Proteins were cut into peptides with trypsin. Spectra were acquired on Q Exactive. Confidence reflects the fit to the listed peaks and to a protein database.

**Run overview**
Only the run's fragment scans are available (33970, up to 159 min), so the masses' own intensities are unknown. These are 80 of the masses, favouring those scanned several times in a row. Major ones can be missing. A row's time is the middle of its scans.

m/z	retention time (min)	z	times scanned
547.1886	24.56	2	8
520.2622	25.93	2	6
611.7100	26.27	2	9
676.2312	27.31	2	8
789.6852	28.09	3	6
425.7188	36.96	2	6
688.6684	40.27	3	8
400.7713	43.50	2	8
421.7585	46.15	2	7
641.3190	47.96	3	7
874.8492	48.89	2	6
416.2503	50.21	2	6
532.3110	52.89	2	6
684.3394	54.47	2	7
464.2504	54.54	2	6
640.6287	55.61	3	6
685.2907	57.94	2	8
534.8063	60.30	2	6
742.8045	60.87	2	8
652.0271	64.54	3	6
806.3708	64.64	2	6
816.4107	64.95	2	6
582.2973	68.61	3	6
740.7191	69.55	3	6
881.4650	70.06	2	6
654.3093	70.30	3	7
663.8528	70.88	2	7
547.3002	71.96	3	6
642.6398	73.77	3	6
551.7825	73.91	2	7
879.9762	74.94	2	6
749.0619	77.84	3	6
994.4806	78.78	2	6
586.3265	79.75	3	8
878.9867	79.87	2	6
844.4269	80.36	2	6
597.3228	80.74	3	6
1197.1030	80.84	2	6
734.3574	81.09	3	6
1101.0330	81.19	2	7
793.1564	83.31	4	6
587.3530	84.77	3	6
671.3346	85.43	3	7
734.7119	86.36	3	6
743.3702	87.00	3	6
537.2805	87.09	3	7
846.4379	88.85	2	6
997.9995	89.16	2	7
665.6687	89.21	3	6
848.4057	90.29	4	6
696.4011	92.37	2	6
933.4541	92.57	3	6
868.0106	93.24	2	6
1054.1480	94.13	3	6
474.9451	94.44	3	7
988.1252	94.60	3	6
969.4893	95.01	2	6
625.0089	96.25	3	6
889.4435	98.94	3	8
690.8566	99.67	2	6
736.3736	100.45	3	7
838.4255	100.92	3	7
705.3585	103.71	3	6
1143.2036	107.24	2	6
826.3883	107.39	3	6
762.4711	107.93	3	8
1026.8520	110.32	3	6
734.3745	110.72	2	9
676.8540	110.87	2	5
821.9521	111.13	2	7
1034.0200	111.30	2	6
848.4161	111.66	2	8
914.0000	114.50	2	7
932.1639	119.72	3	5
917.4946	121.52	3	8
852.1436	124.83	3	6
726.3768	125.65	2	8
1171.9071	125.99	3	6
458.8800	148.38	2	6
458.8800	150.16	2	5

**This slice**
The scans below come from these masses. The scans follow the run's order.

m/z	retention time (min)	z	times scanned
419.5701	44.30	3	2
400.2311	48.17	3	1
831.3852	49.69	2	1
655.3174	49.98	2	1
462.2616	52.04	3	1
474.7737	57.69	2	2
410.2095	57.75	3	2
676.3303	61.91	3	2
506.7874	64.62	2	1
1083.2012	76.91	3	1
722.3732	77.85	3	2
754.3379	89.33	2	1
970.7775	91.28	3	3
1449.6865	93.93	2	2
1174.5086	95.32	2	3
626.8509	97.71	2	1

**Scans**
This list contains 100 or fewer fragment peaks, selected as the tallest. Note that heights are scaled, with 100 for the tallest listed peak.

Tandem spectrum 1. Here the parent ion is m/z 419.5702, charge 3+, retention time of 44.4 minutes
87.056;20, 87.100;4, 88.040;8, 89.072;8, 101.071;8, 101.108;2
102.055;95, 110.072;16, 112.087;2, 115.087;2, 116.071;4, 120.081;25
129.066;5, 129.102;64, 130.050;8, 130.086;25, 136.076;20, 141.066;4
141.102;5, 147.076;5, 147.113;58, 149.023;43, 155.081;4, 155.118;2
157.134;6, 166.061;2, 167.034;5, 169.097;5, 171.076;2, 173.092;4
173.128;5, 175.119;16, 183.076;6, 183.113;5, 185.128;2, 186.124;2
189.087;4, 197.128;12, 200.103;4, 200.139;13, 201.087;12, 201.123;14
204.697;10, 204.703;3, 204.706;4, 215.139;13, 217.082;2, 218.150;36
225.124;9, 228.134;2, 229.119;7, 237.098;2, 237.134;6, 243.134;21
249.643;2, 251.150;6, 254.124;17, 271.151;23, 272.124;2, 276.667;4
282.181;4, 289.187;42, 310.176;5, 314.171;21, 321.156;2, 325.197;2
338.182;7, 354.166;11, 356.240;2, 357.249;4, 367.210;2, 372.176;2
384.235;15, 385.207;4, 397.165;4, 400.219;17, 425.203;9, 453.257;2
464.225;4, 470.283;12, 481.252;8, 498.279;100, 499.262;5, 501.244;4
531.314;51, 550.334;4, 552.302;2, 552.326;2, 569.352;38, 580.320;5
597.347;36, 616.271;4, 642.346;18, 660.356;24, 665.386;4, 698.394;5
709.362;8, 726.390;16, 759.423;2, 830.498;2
Peptide call: NRLNVELEAAK, probability 0.99
Fragment matches:
- 87.056: a1
- 101.108: imm(K)
- 102.055: imm(E)
- 112.087: imm(R-NH3)
- 129.102: y1-H2O
- 130.086: y1-NH3
- 147.113: y1
- 173.092: internal-EA-CO
- 183.076: internal-EA-H2O
- 200.139: y2-H2O
- 201.087: internal-EA
- 201.123: y2-NH3
- 215.139: internal-EL-CO
- 218.150: y2
- 225.124: internal-EL-H2O
- 228.134: internal-LN
- 229.119: internal-VE
- 243.134: internal-EL
- 249.643: b4++
- 254.124: b2-NH3
- 271.151: b2
- 272.124: internal-EAA
- 289.187: y3
- 314.171: internal-LEA
- 354.166: internal-ELE-H2O
- 356.240: a3
- 367.210: b3-NH3
- 372.176: internal-ELE
- 384.235: b3
- 385.207: internal-LEAA
- 400.219: y4-H2O
- 470.283: a4
- 481.252: b4-NH3
- 498.279: b4
- 531.314: y5
- 569.352: a5
- 580.320: b5-NH3
- 597.347: b5
- 642.346: y6-H2O
- 660.356: y6
- 698.394: a6
- 709.362: b6-NH3
- 726.390: b6
- 759.423: y7

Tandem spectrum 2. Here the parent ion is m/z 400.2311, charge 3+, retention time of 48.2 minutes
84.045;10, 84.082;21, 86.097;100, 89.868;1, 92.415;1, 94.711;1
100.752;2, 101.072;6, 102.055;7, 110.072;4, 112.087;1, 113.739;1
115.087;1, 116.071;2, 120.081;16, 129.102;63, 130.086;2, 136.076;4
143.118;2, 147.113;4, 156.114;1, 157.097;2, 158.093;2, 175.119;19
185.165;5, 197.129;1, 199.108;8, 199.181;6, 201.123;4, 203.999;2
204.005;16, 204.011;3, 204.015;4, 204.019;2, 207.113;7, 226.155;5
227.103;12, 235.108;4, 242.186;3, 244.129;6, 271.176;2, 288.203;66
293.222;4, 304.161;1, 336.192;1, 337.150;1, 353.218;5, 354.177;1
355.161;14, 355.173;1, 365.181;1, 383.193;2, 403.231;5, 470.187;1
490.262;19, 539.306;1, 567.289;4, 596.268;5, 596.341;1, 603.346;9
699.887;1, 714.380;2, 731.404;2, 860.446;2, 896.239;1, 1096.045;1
Peptide call: LKPEQLSDLR, probability 0.99
Fragment matches:
- 84.045: imm(E-H2O)
- 84.082: imm(K-NH3)
- 86.097: imm(L/I)
- 101.072: imm(Q)
- 102.055: imm(E)
- 112.087: imm(R-NH3)
- 158.093: y1-NH3
- 175.119: y1
- 199.108: internal-PE-CO
- 201.123: internal-LS
- 226.155: internal-KP
- 227.103: internal-PE
- 242.186: b2
- 271.176: y2-NH3
- 288.203: y2
- 337.150: internal-PEQ-H2O
- 355.161: internal-PEQ
- 403.231: y3
- 490.262: y4
- 596.341: b5
- 603.346: y5
- 714.380: y6-NH3
- 731.404: y6
- 860.446: y7

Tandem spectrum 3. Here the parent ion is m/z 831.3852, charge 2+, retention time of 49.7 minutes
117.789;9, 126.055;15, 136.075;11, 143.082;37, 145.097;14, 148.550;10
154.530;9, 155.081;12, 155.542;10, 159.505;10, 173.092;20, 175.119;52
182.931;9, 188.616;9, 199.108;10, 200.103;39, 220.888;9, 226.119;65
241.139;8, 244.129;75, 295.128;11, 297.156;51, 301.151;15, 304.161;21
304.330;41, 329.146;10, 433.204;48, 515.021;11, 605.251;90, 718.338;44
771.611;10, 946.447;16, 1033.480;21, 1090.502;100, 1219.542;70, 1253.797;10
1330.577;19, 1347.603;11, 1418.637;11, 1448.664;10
Peptide call: AATAQEGSDLLGDEER, probability 0.99
Fragment matches:
- 143.082: b2
- 145.097: internal-AT-CO
- 155.081: internal-AT-H2O
- 173.092: internal-AT
- 175.119: y1
- 200.103: internal-AQ
- 226.119: b3-H2O
- 244.129: b3
- 297.156: b4-H2O
- 301.151: internal-TAQ
- 304.161: y2
- 329.146: internal-AQE
- 433.204: y3
- 605.251: y5
- 718.338: y6
- 946.447: y8
- 1033.480: y9
- 1090.502: y10
- 1219.542: y11
- 1330.577: y12-NH3
- 1347.603: y12
- 1418.637: y13

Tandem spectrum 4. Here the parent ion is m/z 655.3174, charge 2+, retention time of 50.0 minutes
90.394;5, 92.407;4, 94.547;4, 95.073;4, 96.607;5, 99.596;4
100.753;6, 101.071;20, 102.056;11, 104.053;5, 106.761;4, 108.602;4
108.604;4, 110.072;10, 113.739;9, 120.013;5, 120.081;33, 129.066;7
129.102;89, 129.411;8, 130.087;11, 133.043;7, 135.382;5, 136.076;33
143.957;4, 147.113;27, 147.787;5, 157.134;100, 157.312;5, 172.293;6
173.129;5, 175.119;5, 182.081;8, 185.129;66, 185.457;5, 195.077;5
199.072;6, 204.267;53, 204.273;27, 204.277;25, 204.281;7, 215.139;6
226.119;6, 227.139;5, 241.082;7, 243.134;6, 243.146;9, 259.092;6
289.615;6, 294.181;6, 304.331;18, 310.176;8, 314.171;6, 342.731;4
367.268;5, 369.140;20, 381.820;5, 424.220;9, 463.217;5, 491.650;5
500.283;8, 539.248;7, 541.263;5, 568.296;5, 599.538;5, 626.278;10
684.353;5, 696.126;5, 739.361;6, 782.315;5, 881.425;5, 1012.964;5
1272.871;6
Peptide call: ALEEQLSDNKY, probability 0.99
Fragment matches:
- 101.071: imm(Q)
- 102.056: imm(E)
- 136.076: imm(Y)
- 157.134: a2
- 182.081: y1
- 185.129: b2
- 310.176: y2
- 314.171: b3
- 424.220: y3
- 539.248: y4
- 626.278: y5
- 684.353: b6
- 739.361: y6

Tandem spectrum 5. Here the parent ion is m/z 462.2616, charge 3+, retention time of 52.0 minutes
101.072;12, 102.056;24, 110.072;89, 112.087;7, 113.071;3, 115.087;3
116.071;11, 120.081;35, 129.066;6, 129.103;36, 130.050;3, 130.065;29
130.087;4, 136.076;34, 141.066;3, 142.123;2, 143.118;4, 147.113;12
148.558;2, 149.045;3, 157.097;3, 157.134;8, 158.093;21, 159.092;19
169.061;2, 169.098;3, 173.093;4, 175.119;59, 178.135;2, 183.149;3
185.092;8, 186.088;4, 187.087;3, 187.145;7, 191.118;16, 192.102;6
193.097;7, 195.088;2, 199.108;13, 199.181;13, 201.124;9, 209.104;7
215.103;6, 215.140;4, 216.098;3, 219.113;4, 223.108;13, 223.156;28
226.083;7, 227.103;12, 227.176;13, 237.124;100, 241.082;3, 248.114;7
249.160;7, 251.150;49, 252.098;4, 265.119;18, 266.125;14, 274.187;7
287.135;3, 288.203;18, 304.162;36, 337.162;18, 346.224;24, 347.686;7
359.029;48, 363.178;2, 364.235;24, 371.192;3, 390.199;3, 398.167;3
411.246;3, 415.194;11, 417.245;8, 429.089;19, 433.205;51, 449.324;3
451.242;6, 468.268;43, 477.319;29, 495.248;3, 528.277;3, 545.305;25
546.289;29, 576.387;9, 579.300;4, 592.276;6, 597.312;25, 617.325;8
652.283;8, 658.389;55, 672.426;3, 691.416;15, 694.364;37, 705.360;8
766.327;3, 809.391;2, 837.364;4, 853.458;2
Peptide call: HLLLVDPEGHVR, probability 0.99
Fragment matches:
- 102.056: imm(E)
- 110.072: imm(H)
- 112.087: imm(R-NH3)
- 158.093: y1-NH3
- 175.119: y1
- 223.156: a2
- 251.150: b2
- 274.187: y2
- 346.224: b3-H2O
- 347.686: y6++
- 364.235: b3
- 411.246: y3
- 449.324: a4
- 451.242: y4-NH3
- 468.268: y4
- 477.319: b4
- 576.387: b5
- 579.300: y5-H2O
- 597.312: y5
- 691.416: b6
- 694.364: y6
- 809.391: y7

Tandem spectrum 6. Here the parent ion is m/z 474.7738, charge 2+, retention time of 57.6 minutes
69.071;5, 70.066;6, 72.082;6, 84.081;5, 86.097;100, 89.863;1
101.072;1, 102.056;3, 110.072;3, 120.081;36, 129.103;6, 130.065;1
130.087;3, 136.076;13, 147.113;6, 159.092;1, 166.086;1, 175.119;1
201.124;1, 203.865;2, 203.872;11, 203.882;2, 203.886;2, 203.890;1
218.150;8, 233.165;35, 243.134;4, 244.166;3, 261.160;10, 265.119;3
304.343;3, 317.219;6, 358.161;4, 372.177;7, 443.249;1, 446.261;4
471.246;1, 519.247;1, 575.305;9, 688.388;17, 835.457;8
Peptide call: IFIEEVAK, probability 0.99
Fragment matches:
- 72.082: imm(V)
- 84.081: imm(K-NH3)
- 86.097: imm(L/I)
- 102.056: imm(E)
- 120.081: imm(F)
- 129.103: y1-H2O
- 130.087: y1-NH3
- 147.113: y1
- 201.124: y2-NH3
- 218.150: y2
- 233.165: a2
- 243.134: internal-IE
- 261.160: b2
- 317.219: y3
- 358.161: internal-EEV
- 372.177: internal-IEE
- 446.261: y4
- 471.246: internal-IEEV
- 519.247: internal-FIEE
- 575.305: y5
- 688.388: y6
- 835.457: y7

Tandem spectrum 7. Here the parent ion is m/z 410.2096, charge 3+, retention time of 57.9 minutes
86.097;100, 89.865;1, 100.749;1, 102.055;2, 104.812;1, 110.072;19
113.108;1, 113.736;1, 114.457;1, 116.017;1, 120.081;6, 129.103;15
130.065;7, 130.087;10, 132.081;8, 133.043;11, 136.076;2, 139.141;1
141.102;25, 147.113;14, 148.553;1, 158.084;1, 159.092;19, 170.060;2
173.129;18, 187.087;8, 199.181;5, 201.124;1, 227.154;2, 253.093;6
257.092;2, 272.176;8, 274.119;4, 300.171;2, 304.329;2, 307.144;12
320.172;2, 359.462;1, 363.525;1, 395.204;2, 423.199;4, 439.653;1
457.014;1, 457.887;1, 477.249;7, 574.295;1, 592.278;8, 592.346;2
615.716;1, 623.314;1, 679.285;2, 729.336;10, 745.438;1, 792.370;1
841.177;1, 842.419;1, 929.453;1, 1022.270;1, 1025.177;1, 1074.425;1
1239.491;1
Peptide call: LWSIHDGIC[Carbamidomethyl]K, probability 0.95
Fragment matches:
- 86.097: imm(L/I)
- 110.072: imm(H)
- 129.103: y1-H2O
- 130.087: y1-NH3
- 133.043: imm(C(cam))
- 147.113: y1
- 159.092: imm(W)
- 173.129: internal-SI-CO
- 201.124: internal-SI
- 253.093: internal-HD
- 272.176: a2
- 274.119: internal-WS
- 300.171: b2
- 307.144: y2
- 423.199: internal-IHDG
- 477.249: y4
- 592.278: y5
- 729.336: y6
- 842.419: y7
- 929.453: y8

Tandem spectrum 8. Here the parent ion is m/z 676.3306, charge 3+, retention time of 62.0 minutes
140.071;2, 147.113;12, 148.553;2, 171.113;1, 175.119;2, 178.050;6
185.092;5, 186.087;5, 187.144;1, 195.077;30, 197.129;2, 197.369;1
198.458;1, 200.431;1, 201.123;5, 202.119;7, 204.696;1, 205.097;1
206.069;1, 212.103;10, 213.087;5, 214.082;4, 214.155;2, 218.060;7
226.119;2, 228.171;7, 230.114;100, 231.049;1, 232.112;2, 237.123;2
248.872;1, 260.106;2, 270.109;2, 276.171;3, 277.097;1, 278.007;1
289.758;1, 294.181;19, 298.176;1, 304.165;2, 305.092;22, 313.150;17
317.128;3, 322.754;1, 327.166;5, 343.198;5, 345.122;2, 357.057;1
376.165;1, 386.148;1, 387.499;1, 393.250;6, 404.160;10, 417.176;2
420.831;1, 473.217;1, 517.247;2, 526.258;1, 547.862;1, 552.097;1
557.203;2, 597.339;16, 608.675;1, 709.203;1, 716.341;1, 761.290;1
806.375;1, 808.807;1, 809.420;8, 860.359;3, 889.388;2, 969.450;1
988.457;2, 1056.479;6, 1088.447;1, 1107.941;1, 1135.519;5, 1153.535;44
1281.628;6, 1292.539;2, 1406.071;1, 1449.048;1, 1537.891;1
Peptide call: TQISGC[Carbamidomethyl]VKPSC[Carbamidomethyl]PDGFVFK, probability 0.99
Fragment matches:
- 147.113: y1
- 185.092: internal-PS
- 197.129: y3++
- 201.123: internal-IS
- 202.119: a2
- 205.097: internal-GF
- 212.103: b2-H2O
- 213.087: b2-NH3
- 218.060: internal-GC[Carbamidomethyl]
- 228.171: internal-VK
- 230.114: b2
- 232.112: internal-C[Carbamidomethyl]V-CO
- 260.106: internal-C[Carbamidomethyl]V
- 270.109: internal-PDG
- 276.171: y2-H2O
- 294.181: y2
- 304.165: internal-GFV
- 305.092: internal-SGC[Carbamidomethyl]
- 317.128: internal-GC[Carbamidomethyl]V
- 343.198: b3
- 345.122: internal-PSC[Carbamidomethyl]
- 393.250: y3
- 404.160: internal-SGC[Carbamidomethyl]V
- 417.176: internal-PDGF
- 473.217: internal-KPSC[Carbamidomethyl]
- 557.203: internal-PSC[Carbamidomethyl]PD
- 597.339: y5
- 809.420: y7
- 969.450: y8
- 1056.479: y9
- 1135.519: y10-H2O
- 1153.535: y10
- 1281.628: y11

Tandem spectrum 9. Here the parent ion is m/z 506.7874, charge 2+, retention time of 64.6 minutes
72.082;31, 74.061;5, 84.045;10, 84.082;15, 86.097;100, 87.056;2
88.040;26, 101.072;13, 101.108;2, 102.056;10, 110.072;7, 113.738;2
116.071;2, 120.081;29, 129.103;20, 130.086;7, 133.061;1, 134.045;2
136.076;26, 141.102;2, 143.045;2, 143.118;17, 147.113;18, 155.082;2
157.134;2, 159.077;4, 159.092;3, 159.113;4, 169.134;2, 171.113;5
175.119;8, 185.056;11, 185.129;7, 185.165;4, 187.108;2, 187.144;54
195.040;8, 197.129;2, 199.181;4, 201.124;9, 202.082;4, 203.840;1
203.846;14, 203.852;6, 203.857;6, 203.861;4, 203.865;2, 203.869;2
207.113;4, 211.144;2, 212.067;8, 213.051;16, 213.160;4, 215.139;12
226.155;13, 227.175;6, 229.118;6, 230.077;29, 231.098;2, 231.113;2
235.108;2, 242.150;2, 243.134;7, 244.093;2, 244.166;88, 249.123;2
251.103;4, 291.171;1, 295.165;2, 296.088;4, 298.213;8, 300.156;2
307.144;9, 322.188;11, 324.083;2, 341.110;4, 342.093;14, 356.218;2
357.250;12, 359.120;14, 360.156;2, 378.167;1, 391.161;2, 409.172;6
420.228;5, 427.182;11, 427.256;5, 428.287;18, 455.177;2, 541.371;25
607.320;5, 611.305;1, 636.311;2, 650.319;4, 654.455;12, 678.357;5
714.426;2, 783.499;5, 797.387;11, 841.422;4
Peptide call: DNELIALPK, probability 0.99
Fragment matches:
- 84.045: imm(E-H2O)
- 84.082: imm(K-NH3)
- 86.097: imm(L/I)
- 87.056: imm(N)
- 88.040: a1
- 101.108: imm(K)
- 102.056: imm(E)
- 129.103: y1-H2O
- 130.086: y1-NH3
- 147.113: y1
- 157.134: internal-IA-CO
- 185.129: internal-IA
- 199.181: internal-LI-CO
- 202.082: a2
- 211.144: internal-LP
- 212.067: b2-H2O
- 213.051: b2-NH3
- 215.139: internal-EL-CO
- 226.155: y2-H2O
- 227.175: internal-LI
- 230.077: b2
- 243.134: internal-EL
- 244.093: internal-NE
- 244.166: y2
- 298.213: internal-LIA
- 341.110: b3-H2O
- 342.093: b3-NH3
- 356.218: internal-ELI
- 357.250: y3
- 359.120: b3
- 427.256: internal-ELIA
- 428.287: y4
- 455.177: b4-NH3
- 541.371: y5
- 654.455: y6
- 783.499: y7

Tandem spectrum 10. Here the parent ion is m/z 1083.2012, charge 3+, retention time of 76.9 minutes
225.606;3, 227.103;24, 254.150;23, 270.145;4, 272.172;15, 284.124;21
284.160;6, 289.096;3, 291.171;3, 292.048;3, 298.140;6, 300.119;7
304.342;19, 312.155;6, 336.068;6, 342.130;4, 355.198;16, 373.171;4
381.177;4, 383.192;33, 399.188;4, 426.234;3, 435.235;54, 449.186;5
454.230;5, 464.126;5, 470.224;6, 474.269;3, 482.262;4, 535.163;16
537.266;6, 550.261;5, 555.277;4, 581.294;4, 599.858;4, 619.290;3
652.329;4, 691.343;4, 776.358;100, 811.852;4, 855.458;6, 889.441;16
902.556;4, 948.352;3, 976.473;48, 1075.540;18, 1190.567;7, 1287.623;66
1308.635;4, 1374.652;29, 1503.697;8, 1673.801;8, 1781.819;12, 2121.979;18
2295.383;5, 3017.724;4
Peptide call: VTAPEGVSTVGKPYGMGLESPDVSLPEDYPR, probability 0.90
Fragment matches:
- 227.103: internal-PE
- 254.150: b3-H2O
- 270.145: internal-TAP
- 272.172: y2
- 284.124: internal-PEG
- 298.140: internal-APE
- 300.119: internal-SPD
- 312.155: internal-PDV
- 342.130: internal-PED
- 373.171: internal-EGVS
- 383.192: internal-PEGV
- 399.188: internal-TAPE
- 435.235: y3
- 449.186: internal-PYGM
- 470.224: internal-PEGVS
- 537.266: b6-H2O
- 550.261: y4
- 555.277: b6
- 619.290: internal-PYGMGL
- 776.358: y6
- 889.441: y7
- 976.473: y8
- 1075.540: y9
- 1190.567: y10
- 1287.623: y11
- 1374.652: y12
- 1503.697: y13
- 1673.801: y15
- 2121.979: y19

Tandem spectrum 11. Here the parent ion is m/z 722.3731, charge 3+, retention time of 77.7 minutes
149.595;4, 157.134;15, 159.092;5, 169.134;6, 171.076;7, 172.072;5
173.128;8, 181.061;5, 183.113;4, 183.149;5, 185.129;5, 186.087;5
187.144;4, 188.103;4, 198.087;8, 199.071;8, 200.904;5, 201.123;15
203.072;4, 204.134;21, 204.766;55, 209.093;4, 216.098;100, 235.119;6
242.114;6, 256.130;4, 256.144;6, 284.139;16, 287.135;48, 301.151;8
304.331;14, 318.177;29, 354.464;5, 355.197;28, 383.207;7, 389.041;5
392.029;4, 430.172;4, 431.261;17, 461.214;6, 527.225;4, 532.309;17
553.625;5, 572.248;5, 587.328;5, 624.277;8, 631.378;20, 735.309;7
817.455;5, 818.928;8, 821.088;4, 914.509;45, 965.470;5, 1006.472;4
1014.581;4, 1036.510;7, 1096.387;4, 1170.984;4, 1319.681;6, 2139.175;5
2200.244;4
Peptide call: TNALEPPHEYVPWVTINGK, probability 0.99
Fragment matches:
- 157.134: internal-AL-CO
- 159.092: imm(W)
- 172.072: internal-NG
- 173.128: internal-VT-CO
- 183.113: internal-VT-H2O
- 185.129: internal-AL
- 186.087: internal-NA
- 188.103: a2
- 198.087: b2-H2O
- 199.071: b2-NH3
- 201.123: internal-VT
- 204.134: y2
- 216.098: b2
- 235.119: internal-PH
- 256.144: internal-PW-CO
- 284.139: internal-PW
- 287.135: b3
- 301.151: y3-NH3
- 318.177: y3
- 383.207: internal-VPW
- 430.172: internal-HEY
- 431.261: y4
- 461.214: internal-EPPH
- 527.225: internal-PHEY
- 532.309: y5
- 624.277: internal-PPHEY
- 631.378: y6
- 817.455: y7
- 818.928: y14++
- 914.509: y8

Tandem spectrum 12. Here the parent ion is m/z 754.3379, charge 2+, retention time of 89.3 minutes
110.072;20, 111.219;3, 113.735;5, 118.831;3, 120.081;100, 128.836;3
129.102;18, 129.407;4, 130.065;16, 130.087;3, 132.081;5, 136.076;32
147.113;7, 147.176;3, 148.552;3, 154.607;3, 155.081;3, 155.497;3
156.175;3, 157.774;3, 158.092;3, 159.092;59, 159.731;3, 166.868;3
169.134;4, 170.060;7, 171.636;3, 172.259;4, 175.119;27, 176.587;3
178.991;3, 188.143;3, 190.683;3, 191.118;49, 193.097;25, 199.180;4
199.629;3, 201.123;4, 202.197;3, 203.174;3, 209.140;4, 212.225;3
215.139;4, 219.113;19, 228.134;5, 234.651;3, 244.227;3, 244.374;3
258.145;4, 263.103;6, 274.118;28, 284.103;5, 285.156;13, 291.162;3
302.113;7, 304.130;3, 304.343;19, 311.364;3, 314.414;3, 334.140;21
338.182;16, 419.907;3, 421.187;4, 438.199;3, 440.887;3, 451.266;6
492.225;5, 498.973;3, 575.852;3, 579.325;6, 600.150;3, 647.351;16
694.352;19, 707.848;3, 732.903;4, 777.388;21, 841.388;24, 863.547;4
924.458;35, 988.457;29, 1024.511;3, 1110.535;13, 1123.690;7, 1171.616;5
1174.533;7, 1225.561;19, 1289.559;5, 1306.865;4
Peptide call: AFDWFM[Oxidation]DQLYR, probability 0.99
Fragment matches:
- 120.081: imm(F)
- 136.076: imm(Y)
- 158.092: y1-NH3
- 159.092: imm(W)
- 175.119: y1
- 191.118: a2
- 219.113: b2
- 263.103: internal-FD
- 274.118: internal-DW-CO
- 302.113: internal-DW
- 334.140: b3
- 338.182: y2
- 451.266: y3
- 579.325: y4
- 694.352: y5
- 777.388: y6-CH4SO
- 841.388: y6
- 924.458: y7-CH4SO
- 988.457: y7
- 1110.535: y8-CH4SO
- 1174.533: y8
- 1225.561: y9-CH4SO
- 1289.559: y9

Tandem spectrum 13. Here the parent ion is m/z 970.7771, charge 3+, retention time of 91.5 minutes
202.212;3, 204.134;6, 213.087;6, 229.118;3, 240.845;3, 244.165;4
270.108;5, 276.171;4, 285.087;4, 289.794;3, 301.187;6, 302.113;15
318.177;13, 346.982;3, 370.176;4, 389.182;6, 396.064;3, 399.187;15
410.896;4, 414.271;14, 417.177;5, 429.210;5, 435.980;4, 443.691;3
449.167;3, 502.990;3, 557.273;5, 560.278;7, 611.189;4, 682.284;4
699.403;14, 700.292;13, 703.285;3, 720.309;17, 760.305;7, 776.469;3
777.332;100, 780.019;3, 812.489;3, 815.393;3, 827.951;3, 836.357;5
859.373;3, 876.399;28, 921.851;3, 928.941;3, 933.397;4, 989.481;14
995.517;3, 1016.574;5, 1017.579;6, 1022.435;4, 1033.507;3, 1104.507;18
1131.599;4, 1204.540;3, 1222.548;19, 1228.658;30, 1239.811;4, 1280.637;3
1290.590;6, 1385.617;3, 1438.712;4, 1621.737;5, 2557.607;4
Peptide call: FKWDSGDWVTPTAEWDLVGC[Carbamidomethyl]NQNGK, probability 0.99
Fragment matches:
- 204.134: y2
- 229.118: internal-DL
- 276.171: b2
- 302.113: internal-WD
- 318.177: y3
- 399.187: internal-PTAE
- 429.210: y4-NH3
- 560.278: y5
- 700.292: internal-PTAEWD
- 703.285: y6-NH3
- 720.309: y6
- 760.305: y7-NH3
- 777.332: y7
- 836.357: b7
- 859.373: y8-NH3
- 876.399: y8
- 989.481: y9
- 1022.435: b8
- 1104.507: y10
- 1204.540: b10-H2O
- 1222.548: b10
- 1290.590: y11

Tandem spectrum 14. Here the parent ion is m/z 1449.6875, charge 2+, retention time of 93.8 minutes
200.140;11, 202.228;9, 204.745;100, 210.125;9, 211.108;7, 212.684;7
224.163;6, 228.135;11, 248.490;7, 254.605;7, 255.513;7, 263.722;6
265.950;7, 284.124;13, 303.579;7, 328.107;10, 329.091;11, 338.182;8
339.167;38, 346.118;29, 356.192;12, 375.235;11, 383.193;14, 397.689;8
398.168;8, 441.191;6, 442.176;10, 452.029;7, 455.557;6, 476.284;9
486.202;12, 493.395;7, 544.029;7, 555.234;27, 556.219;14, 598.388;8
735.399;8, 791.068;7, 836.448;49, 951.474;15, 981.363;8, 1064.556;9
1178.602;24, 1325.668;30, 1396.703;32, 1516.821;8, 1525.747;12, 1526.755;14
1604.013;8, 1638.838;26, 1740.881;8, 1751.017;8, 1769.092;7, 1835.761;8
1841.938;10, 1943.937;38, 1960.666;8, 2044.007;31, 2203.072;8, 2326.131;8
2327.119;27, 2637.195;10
Peptide call: not identified

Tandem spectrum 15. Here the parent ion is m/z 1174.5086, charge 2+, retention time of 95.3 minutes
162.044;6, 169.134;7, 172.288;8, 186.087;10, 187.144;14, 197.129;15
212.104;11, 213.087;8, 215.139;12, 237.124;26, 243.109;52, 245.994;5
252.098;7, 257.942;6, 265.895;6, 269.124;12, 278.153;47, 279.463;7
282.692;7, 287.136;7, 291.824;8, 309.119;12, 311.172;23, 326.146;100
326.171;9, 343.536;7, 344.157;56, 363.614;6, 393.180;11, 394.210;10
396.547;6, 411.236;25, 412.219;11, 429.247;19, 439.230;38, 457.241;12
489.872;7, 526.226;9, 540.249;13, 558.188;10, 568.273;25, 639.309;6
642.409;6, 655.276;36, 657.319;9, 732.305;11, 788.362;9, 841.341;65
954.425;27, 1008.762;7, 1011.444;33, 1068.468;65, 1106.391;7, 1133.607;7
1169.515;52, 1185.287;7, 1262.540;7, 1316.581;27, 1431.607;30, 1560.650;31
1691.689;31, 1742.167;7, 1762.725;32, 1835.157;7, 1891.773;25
Peptide call: GGQTIEAMEDFTGGLGEDFDMK, probability 0.99
Fragment matches:
- 186.087: internal-GQ
- 187.144: internal-TI-CO
- 197.129: internal-TI-H2O
- 215.139: internal-TI
- 243.109: b3
- 269.124: internal-GQT-H2O
- 278.153: y2
- 287.136: internal-GQT
- 326.146: b4-H2O
- 344.157: b4
- 393.180: y3
- 429.247: a5
- 439.230: b5-H2O
- 457.241: b5
- 540.249: y4
- 568.273: b6-H2O
- 639.309: b7-H2O
- 655.276: y5
- 657.319: b7
- 788.362: b8
- 841.341: y7
- 954.425: y8
- 1011.444: y9
- 1068.468: y10
- 1169.515: y11
- 1262.540: b12-H2O
- 1316.581: y12
- 1431.607: y13
- 1560.650: y14
- 1691.689: y15
- 1762.725: y16
- 1891.773: y17

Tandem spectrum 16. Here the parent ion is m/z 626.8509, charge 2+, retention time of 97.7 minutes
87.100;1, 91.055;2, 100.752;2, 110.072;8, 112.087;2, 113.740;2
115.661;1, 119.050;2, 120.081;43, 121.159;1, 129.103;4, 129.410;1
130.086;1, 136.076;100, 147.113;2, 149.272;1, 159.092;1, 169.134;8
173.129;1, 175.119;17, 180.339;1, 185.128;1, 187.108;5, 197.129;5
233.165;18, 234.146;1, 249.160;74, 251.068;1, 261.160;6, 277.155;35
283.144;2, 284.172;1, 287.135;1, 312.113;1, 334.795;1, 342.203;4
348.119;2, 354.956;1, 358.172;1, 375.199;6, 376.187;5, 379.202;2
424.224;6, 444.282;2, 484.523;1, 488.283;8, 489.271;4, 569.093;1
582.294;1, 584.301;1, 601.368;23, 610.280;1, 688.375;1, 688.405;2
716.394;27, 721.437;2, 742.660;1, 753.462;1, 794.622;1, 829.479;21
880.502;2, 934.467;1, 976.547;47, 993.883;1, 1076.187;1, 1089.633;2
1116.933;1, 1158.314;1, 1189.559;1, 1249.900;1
Peptide call: YLFIDLIAER, probability 0.99
Fragment matches:
- 112.087: imm(R-NH3)
- 120.081: imm(F)
- 136.076: imm(Y)
- 175.119: y1
- 185.128: internal-IA
- 233.165: internal-LF-CO
- 249.160: a2
- 261.160: internal-LF
- 277.155: b2
- 287.135: y2-NH3
- 342.203: internal-IDL
- 358.172: y3-NH3
- 375.199: y3
- 376.187: internal-FID
- 424.224: b3
- 488.283: y4
- 489.271: internal-LFID
- 601.368: y5
- 716.394: y6
- 829.479: y7
- 976.547: y8
- 1089.633: y9

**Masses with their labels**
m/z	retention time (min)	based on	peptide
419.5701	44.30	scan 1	NRLNVELEAAK
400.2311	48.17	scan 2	LKPEQLSDLR
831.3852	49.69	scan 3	AATAQEGSDLLGDEER
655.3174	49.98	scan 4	ALEEQLSDNKY
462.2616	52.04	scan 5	HLLLVDPEGHVR
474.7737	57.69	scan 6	IFIEEVAK
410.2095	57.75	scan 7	LWSIHDGIC[Carbamidomethyl]K
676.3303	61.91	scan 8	TQISGC[Carbamidomethyl]VKPSC[Carbamidomethyl]PDGFVFK
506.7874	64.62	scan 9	DNELIALPK
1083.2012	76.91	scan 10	VTAPEGVSTVGKPYGMGLESPDVSLPEDYPR
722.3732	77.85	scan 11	TNALEPPHEYVPWVTINGK
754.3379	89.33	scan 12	AFDWFM[Oxidation]DQLYR
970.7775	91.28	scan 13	FKWDSGDWVTPTAEWDLVGC[Carbamidomethyl]NQNGK
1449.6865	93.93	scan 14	unknown
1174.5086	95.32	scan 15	GGQTIEAMEDFTGGLGEDFDMK
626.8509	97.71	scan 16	YLFIDLIAER